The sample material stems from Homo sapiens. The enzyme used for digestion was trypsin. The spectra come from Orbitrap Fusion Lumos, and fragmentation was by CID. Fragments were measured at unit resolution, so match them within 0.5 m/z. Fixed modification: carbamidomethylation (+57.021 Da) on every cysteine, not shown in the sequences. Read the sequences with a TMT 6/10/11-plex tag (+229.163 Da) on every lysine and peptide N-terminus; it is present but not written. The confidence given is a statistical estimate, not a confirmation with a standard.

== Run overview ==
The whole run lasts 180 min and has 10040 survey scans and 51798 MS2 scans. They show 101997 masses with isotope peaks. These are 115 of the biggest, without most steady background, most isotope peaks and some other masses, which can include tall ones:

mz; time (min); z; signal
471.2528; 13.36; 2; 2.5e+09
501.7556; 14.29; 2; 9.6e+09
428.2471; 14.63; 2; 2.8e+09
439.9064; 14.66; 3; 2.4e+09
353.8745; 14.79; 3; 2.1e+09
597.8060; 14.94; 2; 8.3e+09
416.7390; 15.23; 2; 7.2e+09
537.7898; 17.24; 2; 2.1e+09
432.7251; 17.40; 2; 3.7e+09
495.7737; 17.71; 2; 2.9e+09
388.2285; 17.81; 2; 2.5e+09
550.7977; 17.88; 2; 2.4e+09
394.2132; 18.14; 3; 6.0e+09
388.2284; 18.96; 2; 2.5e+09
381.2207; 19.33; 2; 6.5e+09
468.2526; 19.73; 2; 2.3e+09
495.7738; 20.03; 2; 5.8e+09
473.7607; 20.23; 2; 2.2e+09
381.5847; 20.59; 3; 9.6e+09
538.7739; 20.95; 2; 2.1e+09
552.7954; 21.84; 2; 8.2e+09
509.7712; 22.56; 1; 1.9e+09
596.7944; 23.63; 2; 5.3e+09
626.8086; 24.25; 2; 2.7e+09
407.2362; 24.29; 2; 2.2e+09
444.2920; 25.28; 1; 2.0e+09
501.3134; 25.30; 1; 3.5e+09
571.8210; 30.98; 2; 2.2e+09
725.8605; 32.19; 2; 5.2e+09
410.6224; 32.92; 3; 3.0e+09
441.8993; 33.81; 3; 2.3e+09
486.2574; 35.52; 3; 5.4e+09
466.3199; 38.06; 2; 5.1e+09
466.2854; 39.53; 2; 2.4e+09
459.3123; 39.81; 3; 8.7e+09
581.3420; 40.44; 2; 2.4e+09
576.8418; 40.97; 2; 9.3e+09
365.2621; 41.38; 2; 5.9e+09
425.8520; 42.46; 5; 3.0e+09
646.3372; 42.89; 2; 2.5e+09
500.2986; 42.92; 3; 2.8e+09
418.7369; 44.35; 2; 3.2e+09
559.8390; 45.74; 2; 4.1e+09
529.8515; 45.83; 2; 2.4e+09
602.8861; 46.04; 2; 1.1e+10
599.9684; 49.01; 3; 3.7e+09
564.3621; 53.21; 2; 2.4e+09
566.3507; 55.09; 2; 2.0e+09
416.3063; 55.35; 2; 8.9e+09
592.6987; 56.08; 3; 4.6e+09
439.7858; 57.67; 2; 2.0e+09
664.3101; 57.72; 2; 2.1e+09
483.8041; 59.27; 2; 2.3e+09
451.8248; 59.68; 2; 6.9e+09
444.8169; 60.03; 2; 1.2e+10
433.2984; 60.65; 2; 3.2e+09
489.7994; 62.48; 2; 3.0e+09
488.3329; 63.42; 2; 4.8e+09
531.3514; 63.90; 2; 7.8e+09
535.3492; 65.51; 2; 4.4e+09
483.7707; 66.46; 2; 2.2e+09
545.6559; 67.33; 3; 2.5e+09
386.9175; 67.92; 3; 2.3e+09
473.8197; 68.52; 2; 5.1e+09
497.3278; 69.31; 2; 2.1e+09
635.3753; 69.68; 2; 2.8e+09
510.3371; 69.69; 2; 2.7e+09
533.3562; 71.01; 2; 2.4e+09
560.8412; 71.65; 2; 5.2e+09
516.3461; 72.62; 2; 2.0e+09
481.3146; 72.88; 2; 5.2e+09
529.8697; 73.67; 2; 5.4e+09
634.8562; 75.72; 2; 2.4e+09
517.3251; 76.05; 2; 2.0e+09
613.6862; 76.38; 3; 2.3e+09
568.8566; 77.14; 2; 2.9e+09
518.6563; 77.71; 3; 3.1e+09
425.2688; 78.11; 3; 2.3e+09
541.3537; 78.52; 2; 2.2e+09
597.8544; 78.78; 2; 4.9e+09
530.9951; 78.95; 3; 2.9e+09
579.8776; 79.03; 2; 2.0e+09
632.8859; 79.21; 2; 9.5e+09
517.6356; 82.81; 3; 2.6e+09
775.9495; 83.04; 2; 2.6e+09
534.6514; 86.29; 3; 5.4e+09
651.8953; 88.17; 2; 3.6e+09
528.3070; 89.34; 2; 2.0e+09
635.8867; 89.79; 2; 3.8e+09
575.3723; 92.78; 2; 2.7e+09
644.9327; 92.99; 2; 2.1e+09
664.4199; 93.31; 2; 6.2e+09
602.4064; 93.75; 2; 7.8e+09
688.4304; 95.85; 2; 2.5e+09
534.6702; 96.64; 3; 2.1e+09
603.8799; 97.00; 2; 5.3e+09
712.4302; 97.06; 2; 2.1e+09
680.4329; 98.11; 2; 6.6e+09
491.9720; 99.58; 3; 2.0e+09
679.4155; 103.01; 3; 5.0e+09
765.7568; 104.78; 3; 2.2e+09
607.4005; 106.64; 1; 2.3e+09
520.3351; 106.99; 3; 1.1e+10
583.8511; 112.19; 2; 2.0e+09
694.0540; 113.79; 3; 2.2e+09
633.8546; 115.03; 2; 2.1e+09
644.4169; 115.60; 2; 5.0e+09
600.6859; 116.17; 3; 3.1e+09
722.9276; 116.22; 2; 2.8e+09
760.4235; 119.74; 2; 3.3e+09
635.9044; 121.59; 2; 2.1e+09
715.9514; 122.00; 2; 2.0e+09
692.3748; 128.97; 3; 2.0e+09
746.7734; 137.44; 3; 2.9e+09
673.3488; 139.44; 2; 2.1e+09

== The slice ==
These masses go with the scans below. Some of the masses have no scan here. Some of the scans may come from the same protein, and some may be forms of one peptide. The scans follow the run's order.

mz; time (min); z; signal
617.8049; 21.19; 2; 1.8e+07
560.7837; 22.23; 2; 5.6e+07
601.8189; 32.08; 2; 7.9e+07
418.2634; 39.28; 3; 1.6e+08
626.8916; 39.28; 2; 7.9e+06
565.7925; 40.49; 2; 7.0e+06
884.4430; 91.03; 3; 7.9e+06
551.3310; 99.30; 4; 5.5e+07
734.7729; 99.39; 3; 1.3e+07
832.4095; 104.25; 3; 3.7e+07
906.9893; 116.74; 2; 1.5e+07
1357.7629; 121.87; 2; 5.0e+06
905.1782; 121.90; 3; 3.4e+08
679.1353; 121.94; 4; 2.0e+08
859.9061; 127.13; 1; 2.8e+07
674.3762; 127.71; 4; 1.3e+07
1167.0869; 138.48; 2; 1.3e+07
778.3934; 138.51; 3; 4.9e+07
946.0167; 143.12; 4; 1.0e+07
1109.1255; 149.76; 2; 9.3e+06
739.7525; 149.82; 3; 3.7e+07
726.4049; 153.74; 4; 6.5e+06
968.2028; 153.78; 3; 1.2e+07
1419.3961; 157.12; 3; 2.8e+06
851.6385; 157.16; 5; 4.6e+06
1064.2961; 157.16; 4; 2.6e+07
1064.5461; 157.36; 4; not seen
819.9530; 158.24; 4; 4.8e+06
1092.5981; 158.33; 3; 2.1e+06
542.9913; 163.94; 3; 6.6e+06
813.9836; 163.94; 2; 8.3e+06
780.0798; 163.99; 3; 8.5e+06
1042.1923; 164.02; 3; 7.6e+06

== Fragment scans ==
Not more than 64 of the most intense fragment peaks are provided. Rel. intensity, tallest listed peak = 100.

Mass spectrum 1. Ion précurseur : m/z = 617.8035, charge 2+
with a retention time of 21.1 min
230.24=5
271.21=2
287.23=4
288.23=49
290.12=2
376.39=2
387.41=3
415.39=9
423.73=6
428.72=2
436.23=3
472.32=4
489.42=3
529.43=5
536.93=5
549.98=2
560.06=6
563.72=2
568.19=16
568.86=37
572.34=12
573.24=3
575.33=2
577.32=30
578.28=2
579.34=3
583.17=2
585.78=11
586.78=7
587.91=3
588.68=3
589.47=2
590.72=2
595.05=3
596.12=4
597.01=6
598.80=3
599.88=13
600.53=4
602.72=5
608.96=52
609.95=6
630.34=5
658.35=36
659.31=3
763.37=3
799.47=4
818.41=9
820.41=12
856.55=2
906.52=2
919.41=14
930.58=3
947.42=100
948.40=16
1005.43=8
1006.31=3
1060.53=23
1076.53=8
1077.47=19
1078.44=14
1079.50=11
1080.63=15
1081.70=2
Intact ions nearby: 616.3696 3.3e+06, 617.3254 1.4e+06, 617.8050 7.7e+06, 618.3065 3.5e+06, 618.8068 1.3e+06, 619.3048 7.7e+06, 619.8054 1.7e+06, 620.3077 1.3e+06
Peak assignments: {"288.23": "y2+ +IR", "577.32": "y4+ +CE", "763.37": "y6+ +GE", "820.41": "y7+ +G", "287.23": "b1+ +G", "415.39": "b2+ +Q", "472.32": "b3+ +G", "529.43": "b4+ +G", "658.35": "b5+ +E", "818.41": "b6+ +C", "947.42": "b7+ +E", "1060.53": "b8+ +I", "271.21": "y2-NH3+", "387.41": "a2+", "630.34": "a5+", "919.41": "a7+", "608.96": "p-H2O++", "578.28": "y4+ M+1", "659.31": "b5+ M+1"}
Candidate: GQGGECEIR (99%)
Protein: Kinesin-like protein KIFC1 (KIFC1, Q9BW19)

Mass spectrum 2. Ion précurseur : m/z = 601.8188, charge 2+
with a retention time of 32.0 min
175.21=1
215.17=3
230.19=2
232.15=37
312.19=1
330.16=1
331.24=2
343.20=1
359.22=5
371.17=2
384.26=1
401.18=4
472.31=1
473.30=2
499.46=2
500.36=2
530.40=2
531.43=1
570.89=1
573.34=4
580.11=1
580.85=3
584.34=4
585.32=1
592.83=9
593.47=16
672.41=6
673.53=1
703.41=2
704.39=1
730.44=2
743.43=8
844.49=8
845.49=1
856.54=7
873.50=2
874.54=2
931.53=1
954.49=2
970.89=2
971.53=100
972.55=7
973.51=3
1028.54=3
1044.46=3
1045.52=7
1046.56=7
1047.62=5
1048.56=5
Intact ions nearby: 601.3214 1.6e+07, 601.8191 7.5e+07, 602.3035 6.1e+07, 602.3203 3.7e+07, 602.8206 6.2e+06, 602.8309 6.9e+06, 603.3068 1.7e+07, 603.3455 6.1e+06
Peak assignments: {"175.21": "y1+ +R", "232.15": "y2+ +G", "730.44": "y8+", "844.49": "y9+ +N", "359.22": "b1+ +E", "473.30": "b2+ +N", "530.40": "b3+ +G", "672.41": "b5+ +AA", "743.43": "b6+ +A", "856.54": "b7+ +L", "971.53": "b8+ +D", "1028.54": "b9+ +G", "215.17": "y2-NH3+", "954.49": "b8-NH3+", "331.24": "a1+", "573.34": "a4+", "592.83": "p-H2O++", "673.53": "b5+ M+1", "845.49": "y9+ M+1", "972.55": "b8+ M+1"}
Candidate: ENGAAALDGR (99%)
Protein: Synaptojanin-2-binding protein (SYNJ2BP, P57105)

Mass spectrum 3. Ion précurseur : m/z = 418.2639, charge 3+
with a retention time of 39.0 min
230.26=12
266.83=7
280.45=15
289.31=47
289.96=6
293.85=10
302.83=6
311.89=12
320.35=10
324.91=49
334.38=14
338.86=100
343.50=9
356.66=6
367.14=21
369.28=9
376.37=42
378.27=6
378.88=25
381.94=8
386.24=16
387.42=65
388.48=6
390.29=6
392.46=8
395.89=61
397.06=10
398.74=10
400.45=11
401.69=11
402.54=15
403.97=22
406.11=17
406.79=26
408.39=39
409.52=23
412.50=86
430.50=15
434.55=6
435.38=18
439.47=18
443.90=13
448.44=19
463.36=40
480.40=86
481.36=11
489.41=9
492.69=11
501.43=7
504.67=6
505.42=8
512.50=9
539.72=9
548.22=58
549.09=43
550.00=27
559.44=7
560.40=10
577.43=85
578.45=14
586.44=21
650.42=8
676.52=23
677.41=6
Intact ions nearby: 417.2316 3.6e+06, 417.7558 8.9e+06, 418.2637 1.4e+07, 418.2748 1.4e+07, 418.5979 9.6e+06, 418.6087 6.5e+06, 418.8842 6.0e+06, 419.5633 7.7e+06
Peak assignments: {"376.37": "y1+ +K", "463.36": "y2+ +S", "387.42": "y5++ +PVN", "443.90": "y6++ +L", "480.40": "b2+ +HL", "395.89": "b5++ +PVN", "439.47": "b6++ +S", "378.27": "y5-H2O++", "289.31": "b3++ or y3++", "338.86": "y4++ or b4++", "577.43": "y3+ or b3+", "676.52": "y4+ or b4+", "412.50": "p-H2O+++", "481.36": "b2+ M+1"}
Candidate: HLPVNSK (99%)
Protein: CCAAT/enhancer-binding protein zeta (CEBPZ, Q03701)

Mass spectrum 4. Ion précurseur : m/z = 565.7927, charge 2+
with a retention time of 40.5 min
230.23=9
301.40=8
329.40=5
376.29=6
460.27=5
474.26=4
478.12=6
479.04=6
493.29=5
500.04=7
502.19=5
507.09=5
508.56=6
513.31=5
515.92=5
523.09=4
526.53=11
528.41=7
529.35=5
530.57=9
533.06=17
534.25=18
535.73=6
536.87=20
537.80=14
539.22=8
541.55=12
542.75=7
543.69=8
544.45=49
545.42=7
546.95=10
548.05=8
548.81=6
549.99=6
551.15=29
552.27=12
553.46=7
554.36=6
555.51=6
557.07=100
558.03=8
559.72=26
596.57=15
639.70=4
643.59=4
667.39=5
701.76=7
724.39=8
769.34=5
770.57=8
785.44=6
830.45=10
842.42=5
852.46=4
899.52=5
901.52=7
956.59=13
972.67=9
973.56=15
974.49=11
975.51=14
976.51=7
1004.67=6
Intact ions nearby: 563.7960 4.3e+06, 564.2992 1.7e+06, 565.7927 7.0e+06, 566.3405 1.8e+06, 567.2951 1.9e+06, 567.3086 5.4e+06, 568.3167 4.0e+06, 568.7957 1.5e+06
Peak assignments: {"493.29": "y5+", "667.39": "y7+ +SS", "830.45": "y8+ +Y", "301.40": "b1+ +A", "551.15": "b3+ +YS", "785.44": "b5+ +SF", "842.42": "b6+ +G", "899.52": "b7+ +G", "956.59": "b8+ +G", "557.07": "p-H2O++", "552.27": "b3+ M+1"}
Candidate: AYSSFGGGR (95%)
Protein: Eukaryotic translation initiation factor 4H (EIF4H, Q15056)

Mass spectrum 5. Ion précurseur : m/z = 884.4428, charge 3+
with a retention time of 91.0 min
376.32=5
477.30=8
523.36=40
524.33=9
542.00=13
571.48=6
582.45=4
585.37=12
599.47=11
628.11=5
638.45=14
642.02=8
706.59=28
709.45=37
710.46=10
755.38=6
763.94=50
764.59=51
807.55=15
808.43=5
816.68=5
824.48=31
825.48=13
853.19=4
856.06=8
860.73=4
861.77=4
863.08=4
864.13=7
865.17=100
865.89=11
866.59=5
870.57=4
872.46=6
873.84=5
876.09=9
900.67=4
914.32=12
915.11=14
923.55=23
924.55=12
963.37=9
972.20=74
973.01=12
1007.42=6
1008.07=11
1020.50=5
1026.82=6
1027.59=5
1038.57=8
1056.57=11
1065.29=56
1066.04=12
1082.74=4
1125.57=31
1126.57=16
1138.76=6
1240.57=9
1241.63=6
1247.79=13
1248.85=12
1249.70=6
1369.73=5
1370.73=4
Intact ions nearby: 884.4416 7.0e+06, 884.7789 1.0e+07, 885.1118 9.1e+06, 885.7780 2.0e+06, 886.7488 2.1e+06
Peak assignments: {"376.32": "y1+ +K", "523.36": "y2+ +F", "638.45": "y3+ +D", "709.45": "y4+ +A", "923.55": "y6+ +VD", "1038.57": "y7+ +D", "1125.57": "y8+ +S", "1240.57": "y9+ +D", "1369.73": "y10+ +E", "599.47": "b3+ +RNV", "477.30": "b6++ +PQE", "1082.74": "b7+ +E", "542.00": "b7++", "585.37": "b8++ +S", "642.02": "b9++ +L", "706.59": "b10++ +E", "763.94": "b11++ +D", "865.17": "b13++ +SD", "972.20": "b15++ +VD", "1007.42": "b16++ +A", "1065.29": "b17++ +D", "1138.76": "b18++ +F", "1020.50": "y7-H2O+", "582.45": "b3-NH3+", "856.06": "b13-H2O++", "571.48": "a3+", "807.55": "b12++ or b5-NH3+", "824.48": "y5+ or b5+", "914.32": "y14++ or b14++", "524.33": "y2+ M+1", "710.46": "y4+ M+1", "924.55": "y6+ M+1", "1126.57": "y8+ M+1", "1241.63": "y9+ M+1", "1370.73": "y10+ M+1"}
Candidate: RNVPQEESLEDSDVDADFK (99%)
Protein: Importin subunit alpha-4 (KPNA3, O00505)

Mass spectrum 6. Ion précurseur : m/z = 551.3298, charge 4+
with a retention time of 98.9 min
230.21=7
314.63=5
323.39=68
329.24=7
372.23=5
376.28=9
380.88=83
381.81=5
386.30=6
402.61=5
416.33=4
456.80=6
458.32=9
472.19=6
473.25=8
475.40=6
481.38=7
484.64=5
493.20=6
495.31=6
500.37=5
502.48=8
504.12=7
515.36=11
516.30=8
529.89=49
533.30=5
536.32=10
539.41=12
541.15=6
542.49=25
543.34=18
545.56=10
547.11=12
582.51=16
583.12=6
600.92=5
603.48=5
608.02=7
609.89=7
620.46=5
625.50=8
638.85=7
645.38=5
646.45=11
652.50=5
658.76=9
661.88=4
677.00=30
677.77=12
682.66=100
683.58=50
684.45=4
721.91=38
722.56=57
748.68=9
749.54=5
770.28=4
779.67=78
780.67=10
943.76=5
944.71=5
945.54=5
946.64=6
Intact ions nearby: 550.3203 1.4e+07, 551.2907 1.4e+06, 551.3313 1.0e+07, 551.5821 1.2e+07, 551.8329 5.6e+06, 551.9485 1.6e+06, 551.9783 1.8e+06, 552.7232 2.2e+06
Peak assignments: {"645.38": "y3+ +IKR", "323.39": "y3++", "380.88": "y4++ +D", "582.51": "y11+++", "625.50": "y12+++ +E", "329.24": "b1+ +V", "458.32": "b2+ +E", "608.02": "b7++", "721.91": "b9++ +LD", "779.67": "b10++ +D", "677.00": "b12+++ +IK", "515.36": "b3+ or y2-NH3+", "547.11": "p-H2O++++"}
Candidate: VEGIKDNLDDIKR (85%)
Protein: Interferon-induced protein 44-like (IFI44L, Q53G44)

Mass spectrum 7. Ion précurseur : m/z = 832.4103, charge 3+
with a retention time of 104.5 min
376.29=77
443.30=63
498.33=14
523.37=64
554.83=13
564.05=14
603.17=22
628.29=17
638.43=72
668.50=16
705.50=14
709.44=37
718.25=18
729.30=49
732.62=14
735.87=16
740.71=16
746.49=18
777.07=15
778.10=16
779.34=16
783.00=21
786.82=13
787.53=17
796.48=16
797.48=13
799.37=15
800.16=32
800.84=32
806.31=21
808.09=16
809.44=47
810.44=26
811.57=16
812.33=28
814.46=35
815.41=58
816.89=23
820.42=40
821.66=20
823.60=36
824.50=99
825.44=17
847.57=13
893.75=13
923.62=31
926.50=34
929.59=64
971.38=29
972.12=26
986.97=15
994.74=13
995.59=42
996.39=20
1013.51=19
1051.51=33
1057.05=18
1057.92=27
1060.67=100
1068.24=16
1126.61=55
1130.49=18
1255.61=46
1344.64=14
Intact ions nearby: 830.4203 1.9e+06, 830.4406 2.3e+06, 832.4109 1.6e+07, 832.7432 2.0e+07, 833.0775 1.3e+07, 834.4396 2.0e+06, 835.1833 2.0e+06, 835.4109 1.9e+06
Against scan 5, the neutral mass is about 156.10 Da lighter. Recurring here: that scan's y1+, y2+, y3+, y4+ and y6+. Shifted by that mass, divided by the ion's charge: that scan's b3+ to 443.30 (b2+ here), b7+ to 926.50 (b6+ here), b10++ to 628.29 (b9++ here), b13++ to 786.82 (b12++ here), b16++ to 929.59 (b15++ here).
Peak assignments: {"376.29": "y1+ +K", "523.37": "y2+ +F", "638.43": "y3+ +D", "709.44": "y4+ +A", "824.50": "y5+ +D", "923.62": "y6+ +V", "443.30": "b2+ +NV", "668.50": "b4+ +PQ", "926.50": "b6+ +EE", "1013.51": "b7+ +S", "1126.61": "b8+ +L", "1255.61": "b9+ +E", "628.29": "b9++", "729.30": "b11++ +DS", "786.82": "b12++ +D", "929.59": "b15++ +VDA", "986.97": "b16++ +D", "1060.67": "b17++ +F", "778.10": "b12-H2O++", "1051.51": "b17-H2O++", "825.44": "y5+ M+1"}
Candidate: NVPQEESLEDSDVDADFK (99%)
Protein: Importin subunit alpha-4 (KPNA3, O00505)

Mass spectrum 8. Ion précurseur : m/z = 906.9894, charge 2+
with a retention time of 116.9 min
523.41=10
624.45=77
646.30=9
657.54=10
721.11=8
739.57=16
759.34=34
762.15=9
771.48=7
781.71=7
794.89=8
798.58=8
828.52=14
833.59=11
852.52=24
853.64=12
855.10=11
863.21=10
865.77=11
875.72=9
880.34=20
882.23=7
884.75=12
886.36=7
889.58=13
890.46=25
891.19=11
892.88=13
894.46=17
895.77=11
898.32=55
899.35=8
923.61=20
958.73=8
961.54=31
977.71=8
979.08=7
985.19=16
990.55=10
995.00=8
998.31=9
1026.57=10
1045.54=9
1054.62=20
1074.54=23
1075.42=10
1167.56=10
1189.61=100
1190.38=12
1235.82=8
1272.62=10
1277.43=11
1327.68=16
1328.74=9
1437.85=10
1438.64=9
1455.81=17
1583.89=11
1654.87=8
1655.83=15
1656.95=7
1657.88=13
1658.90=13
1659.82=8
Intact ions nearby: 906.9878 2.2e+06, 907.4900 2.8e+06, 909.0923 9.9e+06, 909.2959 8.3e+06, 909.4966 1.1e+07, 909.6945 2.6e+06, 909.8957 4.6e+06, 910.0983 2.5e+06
Peak assignments: {"523.41": "y2+ +FK", "624.45": "y3+ +T", "739.57": "y4+ +D", "852.52": "y5+ +L", "923.61": "y6+ +A", "1054.62": "y7+ +M", "1167.56": "y8+ +L", "1327.68": "y9+ +C", "1455.81": "y10+ +Q", "646.30": "b3+ +QQC", "759.34": "b4+ +L", "890.46": "b5+ +M", "961.54": "b6+ +A", "1074.54": "b7+ +L", "1189.61": "b8+ +D", "1272.62": "b9-H2O+", "1437.85": "b10+ or y10-H2O+", "898.32": "p-H2O++", "853.64": "y5+ M+1", "1075.42": "b7+ M+1", "1328.74": "y9+ M+1"}
Candidate: QQCLMALDTFK (99%)
Protein: CCAAT/enhancer-binding protein zeta (CEBPZ, Q03701)

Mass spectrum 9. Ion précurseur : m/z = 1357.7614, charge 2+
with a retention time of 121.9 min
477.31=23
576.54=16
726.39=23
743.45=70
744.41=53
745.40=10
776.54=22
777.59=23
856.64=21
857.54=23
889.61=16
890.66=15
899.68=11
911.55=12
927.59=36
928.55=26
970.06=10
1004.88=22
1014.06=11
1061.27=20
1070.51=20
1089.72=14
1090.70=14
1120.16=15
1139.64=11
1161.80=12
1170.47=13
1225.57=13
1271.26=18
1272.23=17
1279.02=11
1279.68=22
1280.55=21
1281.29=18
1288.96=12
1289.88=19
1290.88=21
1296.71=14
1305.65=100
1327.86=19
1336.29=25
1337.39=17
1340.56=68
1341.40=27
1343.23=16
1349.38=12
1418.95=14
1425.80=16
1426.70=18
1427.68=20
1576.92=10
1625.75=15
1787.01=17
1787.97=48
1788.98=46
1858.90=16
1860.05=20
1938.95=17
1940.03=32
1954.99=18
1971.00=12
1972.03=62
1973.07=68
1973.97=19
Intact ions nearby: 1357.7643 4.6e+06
Peak assignments: {"477.31": "y2+ +TK", "576.54": "y3+ +V", "776.54": "y5+ +SL", "889.61": "y6+ +L", "1089.72": "y8+ +SI", "1289.88": "y10+ +Q(deam)A", "1418.95": "y11+ +E", "1576.92": "y13+ +SA", "1787.97": "y15+ +PN", "1972.03": "y17+ +LA", "743.45": "b4+", "856.64": "b5+ +L", "927.59": "b6+ +A", "1225.57": "b9+ +PNS", "1296.71": "b10+ +A", "1425.80": "b11+ +E", "1625.75": "b13+ +Q(deam)A", "1938.95": "b16+ +SIL", "970.06": "b16++", "726.39": "b4-NH3+", "1279.68": "b10-NH3+", "928.55": "b6+ M+1", "1280.55": "b10-NH3+ M+1", "1788.98": "y15+ M+1", "1973.07": "y17+ M+1"}
Candidate: RNQDLAPNSAEQ(deam)ASILSLVTK (40%)
Protein: Interleukin enhancer-binding factor 2 (ILF2, Q12905), if the peptide is right

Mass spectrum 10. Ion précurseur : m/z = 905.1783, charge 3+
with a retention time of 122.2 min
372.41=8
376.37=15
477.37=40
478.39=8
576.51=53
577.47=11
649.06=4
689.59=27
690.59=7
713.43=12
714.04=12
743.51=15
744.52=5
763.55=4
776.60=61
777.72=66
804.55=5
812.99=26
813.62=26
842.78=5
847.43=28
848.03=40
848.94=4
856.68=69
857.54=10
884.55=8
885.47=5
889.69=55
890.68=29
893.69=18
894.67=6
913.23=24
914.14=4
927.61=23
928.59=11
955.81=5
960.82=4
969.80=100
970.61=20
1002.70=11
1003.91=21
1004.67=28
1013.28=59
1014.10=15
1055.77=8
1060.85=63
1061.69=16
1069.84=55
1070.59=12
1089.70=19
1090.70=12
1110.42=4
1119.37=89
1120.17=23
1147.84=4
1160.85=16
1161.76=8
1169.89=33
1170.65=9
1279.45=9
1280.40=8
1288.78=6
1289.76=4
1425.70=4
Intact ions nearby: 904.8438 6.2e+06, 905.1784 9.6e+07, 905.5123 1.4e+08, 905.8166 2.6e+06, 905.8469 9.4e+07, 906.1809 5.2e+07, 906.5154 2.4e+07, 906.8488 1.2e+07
Peak assignments: {"376.37": "y1+ +K", "477.37": "y2+ +T", "576.51": "y3+ +V", "689.59": "y4+ +L", "776.60": "y5+ +S", "889.69": "y6+ +L", "1002.70": "y7+ +I", "1089.70": "y8+ +S", "1160.85": "y9+ +A", "1288.78": "y10+ +Q", "743.51": "b4+", "372.41": "b4++", "927.61": "b6+ +LA", "649.06": "b10++", "1425.70": "b11+ +E", "713.43": "b11++", "777.72": "b12++ +Q", "812.99": "b13++ +A", "856.68": "b14++ +S", "913.23": "b15++ +I", "969.80": "b16++ +L", "1013.28": "b17++ +S", "1069.84": "b18++ +L", "1119.37": "b19++ +V", "1169.89": "b20++ +T", "847.43": "b14-H2O++", "960.82": "b16-H2O++", "1060.85": "b18-H2O++", "1110.42": "b19-H2O++", "478.39": "y2+ M+1", "577.47": "y3+ M+1", "690.59": "y4+ M+1", "744.52": "b4+ M+1", "890.68": "y6+ M+1", "928.59": "b6+ M+1", "1090.70": "y8+ M+1", "1161.76": "y9+ M+1", "1289.76": "y10+ M+1"}
Candidate: RNQDLAPNSAEQASILSLVTK (99%)
Protein: Interleukin enhancer-binding factor 2 (ILF2, Q12905)

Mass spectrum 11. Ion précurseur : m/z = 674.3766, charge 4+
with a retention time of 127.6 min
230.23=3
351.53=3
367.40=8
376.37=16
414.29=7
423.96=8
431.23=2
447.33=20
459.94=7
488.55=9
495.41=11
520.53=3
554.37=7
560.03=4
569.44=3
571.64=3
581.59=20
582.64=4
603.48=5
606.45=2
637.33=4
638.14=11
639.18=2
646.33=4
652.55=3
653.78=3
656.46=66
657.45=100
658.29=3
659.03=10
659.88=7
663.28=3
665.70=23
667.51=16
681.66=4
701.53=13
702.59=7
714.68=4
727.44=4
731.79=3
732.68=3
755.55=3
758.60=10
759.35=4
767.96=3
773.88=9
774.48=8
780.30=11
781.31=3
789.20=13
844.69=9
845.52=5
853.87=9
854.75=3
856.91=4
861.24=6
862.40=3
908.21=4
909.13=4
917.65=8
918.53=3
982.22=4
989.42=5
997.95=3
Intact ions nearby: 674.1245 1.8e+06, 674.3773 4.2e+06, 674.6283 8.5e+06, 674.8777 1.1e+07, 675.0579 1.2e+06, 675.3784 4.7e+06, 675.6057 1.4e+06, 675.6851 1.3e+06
Peak assignments: {"376.37": "y1+ +K", "367.40": "y2++ +K", "581.59": "y5++ +WEL", "638.14": "y6++ +L", "789.20": "y9++ +NTS", "853.87": "y10++ +E", "917.65": "y12++ +GA", "665.70": "y13+++ +C", "554.37": "b3+ +NPL", "701.53": "b4+ +F", "989.42": "b7+ +CGA", "495.41": "b7++", "667.51": "b10++ +ENT", "844.69": "y10-H2O++", "758.60": "b12-H2O++", "488.55": "y4++ or y8+++", "702.59": "b4+ M+1"}
Candidate: NPLFCGAENTSLWELKK (99%)
Protein: CCAAT/enhancer-binding protein zeta (CEBPZ, Q03701)

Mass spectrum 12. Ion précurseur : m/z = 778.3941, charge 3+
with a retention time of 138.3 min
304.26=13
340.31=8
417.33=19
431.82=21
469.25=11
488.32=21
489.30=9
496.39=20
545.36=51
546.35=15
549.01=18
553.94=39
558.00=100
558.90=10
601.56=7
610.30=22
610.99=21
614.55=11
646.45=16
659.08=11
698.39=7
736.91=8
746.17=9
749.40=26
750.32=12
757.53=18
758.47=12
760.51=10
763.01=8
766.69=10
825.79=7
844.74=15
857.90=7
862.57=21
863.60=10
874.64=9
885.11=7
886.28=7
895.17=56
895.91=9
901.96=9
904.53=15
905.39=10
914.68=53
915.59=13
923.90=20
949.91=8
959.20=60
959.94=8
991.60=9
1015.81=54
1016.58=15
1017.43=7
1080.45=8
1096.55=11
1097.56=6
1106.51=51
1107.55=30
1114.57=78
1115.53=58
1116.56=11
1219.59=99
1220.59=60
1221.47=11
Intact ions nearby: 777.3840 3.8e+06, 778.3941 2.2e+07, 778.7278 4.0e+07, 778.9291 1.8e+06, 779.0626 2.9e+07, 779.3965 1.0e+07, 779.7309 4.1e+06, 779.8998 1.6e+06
Peak assignments: {"304.26": "y2+ +ER", "417.33": "y3+ +I", "488.32": "y4+ +A", "545.36": "y5+ +G", "646.45": "y6+ +T", "904.53": "y8+ +EE", "1114.57": "y10+ +PL", "558.00": "y10++", "614.55": "y11++ +L", "749.40": "b5+", "862.57": "b6+ +L", "991.60": "b7+ +E", "1106.51": "b8+ +D", "553.94": "b8++", "1219.59": "b9+ +L", "610.30": "b9++", "659.08": "b10++ +P", "844.74": "b13++ +LEE", "895.17": "b14++ +T", "959.20": "b16++ +GA", "1015.81": "b17++ +I", "1096.55": "y10-H2O+", "549.01": "y10-H2O++", "469.25": "b3-H2O+", "601.56": "b9-H2O++", "914.68": "b15-H2O++", "923.90": "y16++ or b15++", "489.30": "y4+ M+1", "546.35": "y5+ M+1", "750.32": "b5+ M+1", "863.60": "b6+ M+1", "905.39": "y8+ M+1", "1107.55": "b8+ M+1", "1115.53": "y10+ M+1", "1220.59": "b9+ M+1"}
Candidate: AADDFLEDLPLEETGAIER (99%)
Protein: Interferon-induced protein 44-like (IFI44L, Q53G44)

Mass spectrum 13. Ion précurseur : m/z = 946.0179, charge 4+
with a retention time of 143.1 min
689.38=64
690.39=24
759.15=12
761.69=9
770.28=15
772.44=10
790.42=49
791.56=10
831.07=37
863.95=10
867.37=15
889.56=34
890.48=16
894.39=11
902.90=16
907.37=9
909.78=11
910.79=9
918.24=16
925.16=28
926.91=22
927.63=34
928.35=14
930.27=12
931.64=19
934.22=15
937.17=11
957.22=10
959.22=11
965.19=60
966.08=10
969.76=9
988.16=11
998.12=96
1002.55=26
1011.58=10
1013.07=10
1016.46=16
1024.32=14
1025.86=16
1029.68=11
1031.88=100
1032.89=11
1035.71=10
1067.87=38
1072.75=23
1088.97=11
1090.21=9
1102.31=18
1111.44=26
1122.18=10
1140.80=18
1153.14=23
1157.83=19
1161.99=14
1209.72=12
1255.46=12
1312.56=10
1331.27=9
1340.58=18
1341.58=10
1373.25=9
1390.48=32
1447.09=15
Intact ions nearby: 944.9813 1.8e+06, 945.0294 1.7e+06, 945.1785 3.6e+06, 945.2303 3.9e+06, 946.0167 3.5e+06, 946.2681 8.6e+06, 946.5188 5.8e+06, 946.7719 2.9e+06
Peak assignments: {"689.38": "y4+", "790.42": "y5+ +T", "889.56": "y6+ +V", "1002.55": "y7+ +I", "1067.87": "b16++", "1111.44": "b17++ +S", "1340.58": "b21++", "1390.48": "b22++ +V", "690.39": "y4+ M+1", "791.56": "y5+ M+1", "890.48": "y6+ M+1"}
Candidate: KILGQEGDASYLASEISTWDGVIVTPSEK (90%)
Protein: Interleukin enhancer-binding factor 2 (ILF2, Q12905)

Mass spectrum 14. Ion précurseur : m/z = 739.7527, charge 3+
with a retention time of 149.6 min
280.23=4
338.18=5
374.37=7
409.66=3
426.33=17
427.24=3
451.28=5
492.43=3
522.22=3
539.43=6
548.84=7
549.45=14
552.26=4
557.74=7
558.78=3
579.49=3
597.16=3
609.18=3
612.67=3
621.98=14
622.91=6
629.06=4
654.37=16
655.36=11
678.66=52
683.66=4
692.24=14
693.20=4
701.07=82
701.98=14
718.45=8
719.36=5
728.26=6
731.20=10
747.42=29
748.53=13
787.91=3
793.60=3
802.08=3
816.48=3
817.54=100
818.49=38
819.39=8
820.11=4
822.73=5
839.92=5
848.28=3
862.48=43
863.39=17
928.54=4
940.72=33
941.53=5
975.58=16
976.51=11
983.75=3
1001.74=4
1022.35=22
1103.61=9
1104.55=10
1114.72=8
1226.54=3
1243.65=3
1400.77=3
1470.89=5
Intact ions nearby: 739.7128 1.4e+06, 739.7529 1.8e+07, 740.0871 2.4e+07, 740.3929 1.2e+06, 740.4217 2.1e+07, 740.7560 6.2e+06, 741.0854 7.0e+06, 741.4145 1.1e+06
Peak assignments: {"338.18": "y2+ +YR", "451.28": "y3+ +I", "579.49": "y4+ +Q", "747.42": "y6+ +PA", "374.37": "y6++", "862.48": "y7+ +D", "975.58": "y8+ +L", "1103.61": "y9+ +Q", "552.26": "y9++", "1400.77": "y12+ +PSL", "701.07": "y12++", "718.45": "b4+", "817.54": "b5+ +V", "1001.74": "b7+ +PS", "1114.72": "b8+ +L", "621.98": "b9++ +Q", "678.66": "b10++ +L", "1470.89": "b11+ +D", "820.11": "b13++ +PA", "940.72": "b15++ +QI", "1022.35": "b16++ +Y", "548.84": "b8-H2O++", "692.24": "y12-H2O++ or y12-NH3++", "719.36": "b4+ M+1", "748.53": "y6+ M+1", "818.49": "b5+ M+1", "863.39": "y7+ M+1", "976.51": "y8+ M+1"}
Candidate: FLDLVPSLQLDPAQIYR (99%)
Protein: DNA dC->dU-editing enzyme APOBEC-3A (APOBEC3A, P31941) (or a close relative)

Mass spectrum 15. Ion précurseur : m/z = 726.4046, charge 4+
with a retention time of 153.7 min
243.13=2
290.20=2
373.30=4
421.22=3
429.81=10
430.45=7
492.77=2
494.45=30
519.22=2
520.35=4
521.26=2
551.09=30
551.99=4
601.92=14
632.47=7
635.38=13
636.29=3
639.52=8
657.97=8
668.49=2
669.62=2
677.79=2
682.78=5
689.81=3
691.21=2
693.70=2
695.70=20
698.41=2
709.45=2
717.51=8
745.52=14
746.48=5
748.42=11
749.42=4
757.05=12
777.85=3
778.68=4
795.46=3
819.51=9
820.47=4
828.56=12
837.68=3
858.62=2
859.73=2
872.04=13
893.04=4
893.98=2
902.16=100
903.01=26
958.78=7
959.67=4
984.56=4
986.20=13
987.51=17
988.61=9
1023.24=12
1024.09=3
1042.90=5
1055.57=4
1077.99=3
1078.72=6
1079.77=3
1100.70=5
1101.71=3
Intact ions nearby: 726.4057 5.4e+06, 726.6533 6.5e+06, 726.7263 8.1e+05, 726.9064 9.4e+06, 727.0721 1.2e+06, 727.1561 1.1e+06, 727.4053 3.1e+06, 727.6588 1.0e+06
Peak assignments: {"290.20": "y2+ +DR", "421.22": "y3+ +M", "520.35": "y4+ +V", "635.38": "y5+ +D", "748.42": "y6+ +I", "819.51": "y7+ +A", "902.16": "y14++", "601.92": "y14+++", "958.78": "y15++ +I", "1023.24": "y16++ +E", "632.47": "b4+", "745.52": "b5+ +L", "858.62": "b6+ +L", "429.81": "b6++", "494.45": "b7++ +E", "1100.70": "b8+ +I", "551.09": "b8++", "986.20": "b14++", "636.29": "y5+ M+1", "746.48": "b5+ M+1", "749.42": "y6+ M+1", "820.47": "y7+ M+1", "1101.71": "b8+ M+1"}
Candidate: ALFALLEIPKGDDELAIDVMDR (99%)
Protein: Protein furry homolog-like (FRYL, O94915)

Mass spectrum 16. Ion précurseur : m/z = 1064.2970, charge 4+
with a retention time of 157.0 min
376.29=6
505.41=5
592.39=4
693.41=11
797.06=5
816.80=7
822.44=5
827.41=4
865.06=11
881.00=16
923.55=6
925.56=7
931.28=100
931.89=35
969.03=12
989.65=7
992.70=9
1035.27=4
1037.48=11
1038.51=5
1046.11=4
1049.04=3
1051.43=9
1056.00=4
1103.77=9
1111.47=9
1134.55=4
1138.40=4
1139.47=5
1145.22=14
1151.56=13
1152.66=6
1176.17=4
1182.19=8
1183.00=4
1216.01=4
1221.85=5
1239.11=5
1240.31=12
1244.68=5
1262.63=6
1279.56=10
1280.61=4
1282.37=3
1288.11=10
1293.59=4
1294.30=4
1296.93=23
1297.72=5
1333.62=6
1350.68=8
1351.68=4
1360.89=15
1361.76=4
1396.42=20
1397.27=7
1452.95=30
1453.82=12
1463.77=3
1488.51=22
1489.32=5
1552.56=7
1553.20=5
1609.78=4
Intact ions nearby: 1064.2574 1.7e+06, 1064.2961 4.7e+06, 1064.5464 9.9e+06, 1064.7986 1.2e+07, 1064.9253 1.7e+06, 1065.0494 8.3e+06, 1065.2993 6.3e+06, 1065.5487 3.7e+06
Peak assignments: {"376.29": "y1+ +K", "505.41": "y2+ +E", "592.39": "y3+ +S", "693.41": "y4+ +T", "822.44": "y5+ +E", "923.55": "y6+ +T", "1037.48": "y7+ +N", "1151.56": "y8+ +N", "1279.56": "y9+ +Q", "1350.68": "y10+ +A", "1463.77": "y11+ +L", "881.00": "b12++", "989.65": "b14++ +GC", "1046.11": "b15++ +L", "1103.77": "b16++ +D", "1240.31": "b18++ +CL", "1296.93": "b19++ +L", "1360.89": "b20++ +Q", "1396.42": "b21++ +A", "1452.95": "b22++ +L", "1488.51": "b23++ +A", "1134.55": "y8-NH3+", "1262.63": "y9-NH3+", "1333.62": "y10-NH3+", "1288.11": "b19-NH3++ or b19-H2O++", "1038.51": "y7+ M+1", "1152.66": "y8+ M+1", "1280.61": "y9+ M+1"}
Candidate: ITAVDKTEDSLEGCLDCLLQALAQNNTETSEK (99%)
Protein: Rap1 GTPase-GDP dissociation stimulator 1 (RAP1GDS1, P52306)

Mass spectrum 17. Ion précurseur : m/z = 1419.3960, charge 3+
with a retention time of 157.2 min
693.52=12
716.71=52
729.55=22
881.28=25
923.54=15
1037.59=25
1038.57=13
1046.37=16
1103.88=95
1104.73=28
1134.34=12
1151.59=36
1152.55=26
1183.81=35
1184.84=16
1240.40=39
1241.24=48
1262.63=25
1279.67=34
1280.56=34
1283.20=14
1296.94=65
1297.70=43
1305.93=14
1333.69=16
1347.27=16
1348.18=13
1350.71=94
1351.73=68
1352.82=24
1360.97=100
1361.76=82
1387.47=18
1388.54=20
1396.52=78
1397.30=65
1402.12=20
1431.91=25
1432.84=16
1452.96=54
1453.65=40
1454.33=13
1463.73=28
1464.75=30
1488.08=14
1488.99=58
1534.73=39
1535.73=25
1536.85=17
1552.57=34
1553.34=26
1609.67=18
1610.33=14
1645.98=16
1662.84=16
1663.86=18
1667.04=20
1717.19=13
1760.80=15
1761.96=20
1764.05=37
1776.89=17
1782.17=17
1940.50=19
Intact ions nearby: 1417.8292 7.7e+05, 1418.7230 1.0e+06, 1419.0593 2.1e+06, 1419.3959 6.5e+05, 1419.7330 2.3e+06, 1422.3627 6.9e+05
Peak assignments: {"693.52": "y4+", "923.54": "y6+ +TE", "1037.59": "y7+ +N", "1151.59": "y8+ +N", "1279.67": "y9+ +Q", "1350.71": "y10+ +A", "1463.73": "y11+ +L", "1534.73": "y12+ +A", "1662.84": "y13+ +Q", "729.55": "b5+", "1431.91": "b9+", "716.71": "b9++", "881.28": "b12++ +SLE", "1046.37": "b15++ +GCL", "1103.88": "b16++ +D", "1183.81": "b17++ +C", "1240.40": "b18++ +L", "1296.94": "b19++ +L", "1360.97": "b20++ +Q", "1396.52": "b21++ +A", "1452.96": "b22++ +L", "1552.57": "b24++ +AQ", "1609.67": "b25++ +N", "1717.19": "b27++ +NT", "1262.63": "y9-NH3+", "1333.69": "y10-NH3+", "1038.57": "y7+ M+1", "1152.55": "y8+ M+1", "1280.56": "y9+ M+1", "1351.73": "y10+ M+1", "1432.84": "b9+ M+1", "1464.75": "y11+ M+1", "1535.73": "y12+ M+1", "1663.86": "y13+ M+1"}
Candidate: ITAVDKTEDSLEGCLDCLLQALAQNNTETSEK selected as M+2 (60%); else ITAVDKTEDSLEGCLDCLLQ(deam)ALAQNNTETSEK selected as M+1 (15%); else ITAVDKTEDSLEGCLDCLLQALAQN(deam)NTETSEK selected as M+1 (5%); else ITAVDKTEDSLEGCLDCLLQALAQNN(deam)TETSEK selected as M+1 (5%)
Protein: Rap1 GTPase-GDP dissociation stimulator 1 (RAP1GDS1, P52306)

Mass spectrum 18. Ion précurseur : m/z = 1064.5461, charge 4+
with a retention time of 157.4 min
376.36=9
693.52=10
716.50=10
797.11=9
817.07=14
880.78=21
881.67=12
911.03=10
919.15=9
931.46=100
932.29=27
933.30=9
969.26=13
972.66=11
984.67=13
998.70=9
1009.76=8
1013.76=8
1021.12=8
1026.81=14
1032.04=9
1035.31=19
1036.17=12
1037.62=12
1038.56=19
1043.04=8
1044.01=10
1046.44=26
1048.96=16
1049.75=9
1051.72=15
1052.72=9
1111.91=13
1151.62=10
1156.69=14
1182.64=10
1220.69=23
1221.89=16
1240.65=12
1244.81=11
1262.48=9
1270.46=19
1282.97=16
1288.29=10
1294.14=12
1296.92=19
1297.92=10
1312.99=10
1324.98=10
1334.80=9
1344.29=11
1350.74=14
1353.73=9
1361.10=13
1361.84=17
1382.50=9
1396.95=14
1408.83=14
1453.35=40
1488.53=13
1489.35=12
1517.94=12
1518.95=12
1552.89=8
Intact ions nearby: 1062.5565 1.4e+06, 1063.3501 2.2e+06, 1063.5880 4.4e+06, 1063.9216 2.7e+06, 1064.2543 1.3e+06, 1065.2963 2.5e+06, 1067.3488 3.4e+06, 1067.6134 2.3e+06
Peak assignments: {"376.36": "y1+ +K", "693.52": "y4+ +TSE", "1037.62": "y7+ +NTE", "1151.62": "y8+ +N", "1350.74": "y10+ +AQ", "1312.99": "y21++", "716.50": "b9++", "1296.92": "b19++", "1361.10": "b20++ +Q(deam)", "1396.95": "b21++ +A", "1453.35": "b22++ +L", "1552.89": "b24++ +AQ"}
Candidate: ITAVDKTEDSLEGCLDCLLQ(deam)ALAQNNTETSEK (25%); else ITAVDKTEDSLEGCLDCLLQALAQNNTETSEK selected as M+1 (20%)
Protein: Rap1 GTPase-GDP dissociation stimulator 1 (RAP1GDS1, P52306), if the peptide is right

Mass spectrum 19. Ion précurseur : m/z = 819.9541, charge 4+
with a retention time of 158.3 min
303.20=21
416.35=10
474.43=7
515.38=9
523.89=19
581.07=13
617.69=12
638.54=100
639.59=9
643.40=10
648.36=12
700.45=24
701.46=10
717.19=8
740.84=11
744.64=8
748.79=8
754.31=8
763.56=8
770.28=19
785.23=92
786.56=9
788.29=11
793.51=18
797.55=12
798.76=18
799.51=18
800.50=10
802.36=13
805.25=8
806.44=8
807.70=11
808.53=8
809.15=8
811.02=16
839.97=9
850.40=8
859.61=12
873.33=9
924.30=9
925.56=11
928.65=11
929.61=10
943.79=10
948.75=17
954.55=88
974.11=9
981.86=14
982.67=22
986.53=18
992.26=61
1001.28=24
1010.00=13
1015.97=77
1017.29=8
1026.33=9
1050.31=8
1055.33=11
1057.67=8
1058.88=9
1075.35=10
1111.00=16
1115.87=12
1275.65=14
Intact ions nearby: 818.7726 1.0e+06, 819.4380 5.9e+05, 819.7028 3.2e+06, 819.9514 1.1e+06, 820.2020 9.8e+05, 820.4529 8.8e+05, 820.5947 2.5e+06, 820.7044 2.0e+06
Peak assignments: {"303.20": "y3+ +AGR", "416.35": "y4+ +L", "515.38": "y5+ +V", "643.40": "y6+ +Q", "700.45": "y7+ +G", "799.51": "y8+ +V", "928.65": "y9+ +E", "806.44": "y15++", "1001.28": "y19++", "1058.88": "y20++ +D", "1115.87": "y21++ +N", "648.36": "b4+", "474.43": "b7++ +PAM", "523.89": "b8++ +V", "581.07": "b9++ +N", "1275.65": "b10+ +D", "638.54": "b10++", "785.23": "b13++ +PPV", "925.56": "b16++ +PAL", "1075.35": "b18++ +LW", "992.26": "y19-H2O++", "701.46": "y7+ M+1", "800.50": "y8+ M+1"}
Candidate: HPALPAMVNDPPVPALLWAQEVGQVLAGR selected as M+1 (98%)
Protein: Isoform 3 of Seipin (BSCL2, Q96G97-4)

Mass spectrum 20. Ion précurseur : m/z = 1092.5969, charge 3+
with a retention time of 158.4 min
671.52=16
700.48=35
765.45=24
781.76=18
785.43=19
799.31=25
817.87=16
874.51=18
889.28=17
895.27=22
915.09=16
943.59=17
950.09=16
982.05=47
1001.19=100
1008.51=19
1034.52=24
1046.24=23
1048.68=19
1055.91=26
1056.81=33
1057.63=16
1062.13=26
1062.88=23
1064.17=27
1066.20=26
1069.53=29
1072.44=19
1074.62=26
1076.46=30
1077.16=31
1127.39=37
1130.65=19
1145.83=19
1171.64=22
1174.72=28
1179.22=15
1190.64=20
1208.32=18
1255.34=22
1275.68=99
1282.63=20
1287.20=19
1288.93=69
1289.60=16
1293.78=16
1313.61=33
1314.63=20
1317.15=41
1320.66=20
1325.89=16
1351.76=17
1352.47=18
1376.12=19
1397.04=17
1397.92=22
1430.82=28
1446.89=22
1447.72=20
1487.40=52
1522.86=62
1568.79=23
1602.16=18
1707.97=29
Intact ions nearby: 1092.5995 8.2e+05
Peak assignments: {"700.48": "y7+", "799.31": "y8+ +V", "1056.81": "y10+ +QE", "1127.39": "y11+ +A", "1313.61": "y12+ +W", "1707.97": "y16+", "1001.19": "y19++ +PPV", "1275.68": "b10+", "1568.79": "b13+ +PPV", "982.05": "b17++", "1174.72": "b20++ +WAQ", "1288.93": "b22++ +EV", "1317.15": "b23++ +G", "1430.82": "b25++ +QV", "1487.40": "b26++ +L", "1522.86": "b27++ +A", "1066.20": "b18-H2O++", "1057.63": "y10+ M+1"}
Candidate: HPALPAMVNDPPVPALLWAQEVGQVLAGR (99%)
Protein: Isoform 3 of Seipin (BSCL2, Q96G97-4)

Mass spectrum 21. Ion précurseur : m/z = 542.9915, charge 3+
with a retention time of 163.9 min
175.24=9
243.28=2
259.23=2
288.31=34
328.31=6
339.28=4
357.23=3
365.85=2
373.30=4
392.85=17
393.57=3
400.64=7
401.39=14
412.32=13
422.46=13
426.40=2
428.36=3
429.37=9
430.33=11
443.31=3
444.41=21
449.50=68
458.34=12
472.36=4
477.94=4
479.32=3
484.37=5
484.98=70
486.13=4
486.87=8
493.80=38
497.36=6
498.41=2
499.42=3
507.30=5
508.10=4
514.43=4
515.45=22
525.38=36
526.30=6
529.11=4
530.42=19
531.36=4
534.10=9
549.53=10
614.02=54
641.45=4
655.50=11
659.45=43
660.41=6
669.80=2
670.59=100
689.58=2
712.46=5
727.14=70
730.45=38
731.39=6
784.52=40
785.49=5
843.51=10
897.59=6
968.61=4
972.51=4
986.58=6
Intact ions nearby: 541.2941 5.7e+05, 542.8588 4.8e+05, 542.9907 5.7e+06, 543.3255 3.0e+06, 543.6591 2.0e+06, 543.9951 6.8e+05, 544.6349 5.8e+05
Peak assignments: {"175.24": "y1+ +R", "288.31": "y2+ +L", "401.39": "y3+ +L", "530.42": "y4+ +E", "659.45": "y5+ +E", "730.45": "y6+ +A", "365.85": "y6++", "843.51": "y7+ +L", "422.46": "y7++", "972.51": "y8+ +E", "486.87": "y8++", "429.37": "b3+ +AGA", "655.50": "b5+ +LL", "784.52": "b6+ +E", "392.85": "b6++", "897.59": "b7+ +L", "449.50": "b7++", "968.61": "b8+ +A", "484.98": "b8++", "549.53": "b9++ +E", "614.02": "b10++ +E", "670.59": "b11++ +L", "727.14": "b12++ +L", "641.45": "y5-H2O+", "712.46": "y6-H2O+", "412.32": "b3-NH3+", "514.43": "a4+", "531.36": "y4+ M+1", "660.41": "y5+ M+1", "731.39": "y6+ M+1", "785.49": "b6+ M+1"}
Candidate: AGALLELAEELLR (99%)
Protein: T-complex protein 1 subunit theta (CCT8, P50990)

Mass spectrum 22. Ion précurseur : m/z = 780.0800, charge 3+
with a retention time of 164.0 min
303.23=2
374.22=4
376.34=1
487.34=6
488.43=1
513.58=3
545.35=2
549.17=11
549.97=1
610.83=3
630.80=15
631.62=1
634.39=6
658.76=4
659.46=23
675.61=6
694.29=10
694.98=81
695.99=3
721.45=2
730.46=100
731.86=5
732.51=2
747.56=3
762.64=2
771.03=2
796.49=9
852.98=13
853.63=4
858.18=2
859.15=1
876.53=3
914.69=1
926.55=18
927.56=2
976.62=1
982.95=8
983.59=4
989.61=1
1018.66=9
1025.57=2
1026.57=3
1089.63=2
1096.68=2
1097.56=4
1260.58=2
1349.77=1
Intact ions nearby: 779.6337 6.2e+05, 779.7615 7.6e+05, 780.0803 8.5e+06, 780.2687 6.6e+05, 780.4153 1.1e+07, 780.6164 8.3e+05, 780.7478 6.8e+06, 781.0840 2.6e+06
Peak assignments: {"303.23": "y2+ +QR", "374.22": "y3+ +A", "487.34": "y4+ +L", "634.39": "y5+ +F", "747.56": "y6+ +I", "876.53": "y7+ +E", "989.61": "y8+ +L", "732.51": "b4+", "1089.63": "b7+ +DEL", "545.35": "b7++", "610.83": "b8++ +M", "1349.77": "b9+ +E", "675.61": "b9++", "731.86": "b10++ +L", "796.49": "b11++ +E", "852.98": "b12++ +I", "926.55": "b13++ +F", "982.95": "b14++ +L", "1018.66": "b15++ +A", "730.46": "y6-NH3+", "488.43": "y4+ M+1"}
Candidate: NQFLDELMELEIFLAQR (99%)
Protein: CDK5 regulatory subunit-associated protein 3 (CDK5RAP3, Q96JB5)

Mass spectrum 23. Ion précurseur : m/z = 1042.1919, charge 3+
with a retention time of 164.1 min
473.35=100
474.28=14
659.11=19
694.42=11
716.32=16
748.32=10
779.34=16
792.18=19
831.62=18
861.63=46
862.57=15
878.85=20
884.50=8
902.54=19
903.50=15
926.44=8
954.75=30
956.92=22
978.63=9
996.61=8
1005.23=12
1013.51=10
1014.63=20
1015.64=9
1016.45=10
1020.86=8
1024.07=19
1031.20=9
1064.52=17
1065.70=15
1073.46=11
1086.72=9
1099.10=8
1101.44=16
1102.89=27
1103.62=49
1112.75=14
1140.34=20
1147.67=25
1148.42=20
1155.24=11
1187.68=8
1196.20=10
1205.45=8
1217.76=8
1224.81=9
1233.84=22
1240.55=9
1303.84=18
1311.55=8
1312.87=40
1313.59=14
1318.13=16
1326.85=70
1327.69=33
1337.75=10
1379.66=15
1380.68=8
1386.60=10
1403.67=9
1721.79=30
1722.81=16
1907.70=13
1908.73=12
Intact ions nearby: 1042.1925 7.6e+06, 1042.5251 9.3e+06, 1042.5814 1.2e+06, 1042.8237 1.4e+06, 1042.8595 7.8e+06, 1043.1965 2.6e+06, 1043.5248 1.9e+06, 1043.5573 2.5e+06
Peak assignments: {"473.35": "y2+ +PK", "716.32": "y4+ +GW", "831.62": "y5+ +D", "902.54": "y6+ +A", "1217.76": "y9+ +TTL", "1403.67": "y10+ +W", "1031.20": "y16++", "694.42": "b4+", "1064.52": "b7+ +LAW", "1379.66": "b10+ +SEV", "1721.79": "b13+ +ENV", "861.63": "b13++", "954.75": "b14++ +W", "1005.23": "b15++ +T", "1147.67": "b18++ +TLA", "1205.45": "b19++ +D", "1233.84": "b20++ +G", "1326.85": "b21++ +W", "884.50": "y6-H2O+", "978.63": "y15-H2O++", "1196.20": "b19-H2O++", "1224.81": "b20-H2O++", "779.34": "a5+", "474.28": "y2+ M+1", "1065.70": "b7+ M+1", "1380.68": "b10+ M+1", "1722.81": "b13+ M+1"}
Candidate: YGDELAWSEVENVWTTLADGWPK (99%)
Protein: Protein furry homolog-like (FRYL, O94915)

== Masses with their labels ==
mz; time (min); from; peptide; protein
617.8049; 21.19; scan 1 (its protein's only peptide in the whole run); GQGGECEIR; KIFC1 (rests on one peptide)
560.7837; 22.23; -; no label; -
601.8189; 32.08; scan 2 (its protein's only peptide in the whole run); ENGAAALDGR; SYNJ2BP (rests on one peptide)
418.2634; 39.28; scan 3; HLPVNSK; CEBPZ
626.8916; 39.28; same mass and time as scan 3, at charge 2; HLPVNSK; CEBPZ
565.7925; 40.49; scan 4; AYSSFGGGR; EIF4H
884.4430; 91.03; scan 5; RNVPQEESLEDSDVDADFK; KPNA3
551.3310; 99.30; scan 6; VEGIKDNLDDIKR; IFI44L
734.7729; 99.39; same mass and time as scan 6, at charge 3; VEGIKDNLDDIKR; IFI44L
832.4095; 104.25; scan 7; NVPQEESLEDSDVDADFK; KPNA3
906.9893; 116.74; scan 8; QQCLMALDTFK; CEBPZ
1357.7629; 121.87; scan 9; RNQDLAPNSAEQ(deam)ASILSLVTK (only a guess); ILF2, if the peptide is right
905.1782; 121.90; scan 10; RNQDLAPNSAEQASILSLVTK; ILF2
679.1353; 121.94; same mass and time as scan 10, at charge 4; RNQDLAPNSAEQASILSLVTK; ILF2
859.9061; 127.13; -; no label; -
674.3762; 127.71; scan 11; NPLFCGAENTSLWELKK; CEBPZ
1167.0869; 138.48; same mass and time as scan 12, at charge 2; AADDFLEDLPLEETGAIER; IFI44L
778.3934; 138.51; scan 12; AADDFLEDLPLEETGAIER; IFI44L
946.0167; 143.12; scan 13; KILGQEGDASYLASEISTWDGVIVTPSEK; ILF2
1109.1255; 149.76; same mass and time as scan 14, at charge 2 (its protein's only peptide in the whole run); FLDLVPSLQLDPAQIYR; APOBEC3A (or a close relative) (rests on one peptide)
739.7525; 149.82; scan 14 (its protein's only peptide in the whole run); FLDLVPSLQLDPAQIYR; APOBEC3A (or a close relative) (rests on one peptide)
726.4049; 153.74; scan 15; ALFALLEIPKGDDELAIDVMDR; FRYL
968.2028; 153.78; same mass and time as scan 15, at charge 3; ALFALLEIPKGDDELAIDVMDR; FRYL
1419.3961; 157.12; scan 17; ITAVDKTEDSLEGCLDCLLQALAQNNTETSEK selected as M+2 (uncertain); RAP1GDS1
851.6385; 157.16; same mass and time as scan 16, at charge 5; ITAVDKTEDSLEGCLDCLLQALAQNNTETSEK; RAP1GDS1
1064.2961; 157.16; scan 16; ITAVDKTEDSLEGCLDCLLQALAQNNTETSEK; RAP1GDS1
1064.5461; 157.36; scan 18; ITAVDKTEDSLEGCLDCLLQ(deam)ALAQNNTETSEK (only a guess); RAP1GDS1, if the peptide is right
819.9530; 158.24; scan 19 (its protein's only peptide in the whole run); HPALPAMVNDPPVPALLWAQEVGQVLAGR selected as M+1; BSCL2 (rests on one peptide)
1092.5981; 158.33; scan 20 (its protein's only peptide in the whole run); HPALPAMVNDPPVPALLWAQEVGQVLAGR; BSCL2 (rests on one peptide)
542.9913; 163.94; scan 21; AGALLELAEELLR; CCT8
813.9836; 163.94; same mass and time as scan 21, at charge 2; AGALLELAEELLR; CCT8
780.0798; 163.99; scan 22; NQFLDELMELEIFLAQR; CDK5RAP3
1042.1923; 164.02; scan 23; YGDELAWSEVENVWTTLADGWPK; FRYL

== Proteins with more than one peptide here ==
- Scans 3, 8 and 11: 3 peptides of CCAAT/enhancer-binding protein zeta (CEBPZ, Q03701). These scans cover residues 280-290, 702-718 and 791-797 of its 1054 residues.
- Scans 5 and 7: 2 peptides of Importin subunit alpha-4 (KPNA3, O00505). These scans cover residues 49-67 of its 521 residues.
- Scans 6 and 12: 2 peptides of Interferon-induced protein 44-like (IFI44L, Q53G44). These scans cover residues 158-170 and 428-446 of its 452 residues.
- Scans 10 and 13: 2 peptides of Interleukin enhancer-binding factor 2 (ILF2, Q12905). These scans cover residues 60-80 and 328-356 of its 390 residues. Scan 9 may belong here too.
- Scans 15 and 23: 2 peptides of Protein furry homolog-like (FRYL, O94915). These scans cover residues 715-736 and 1376-1398 of its 3013 residues.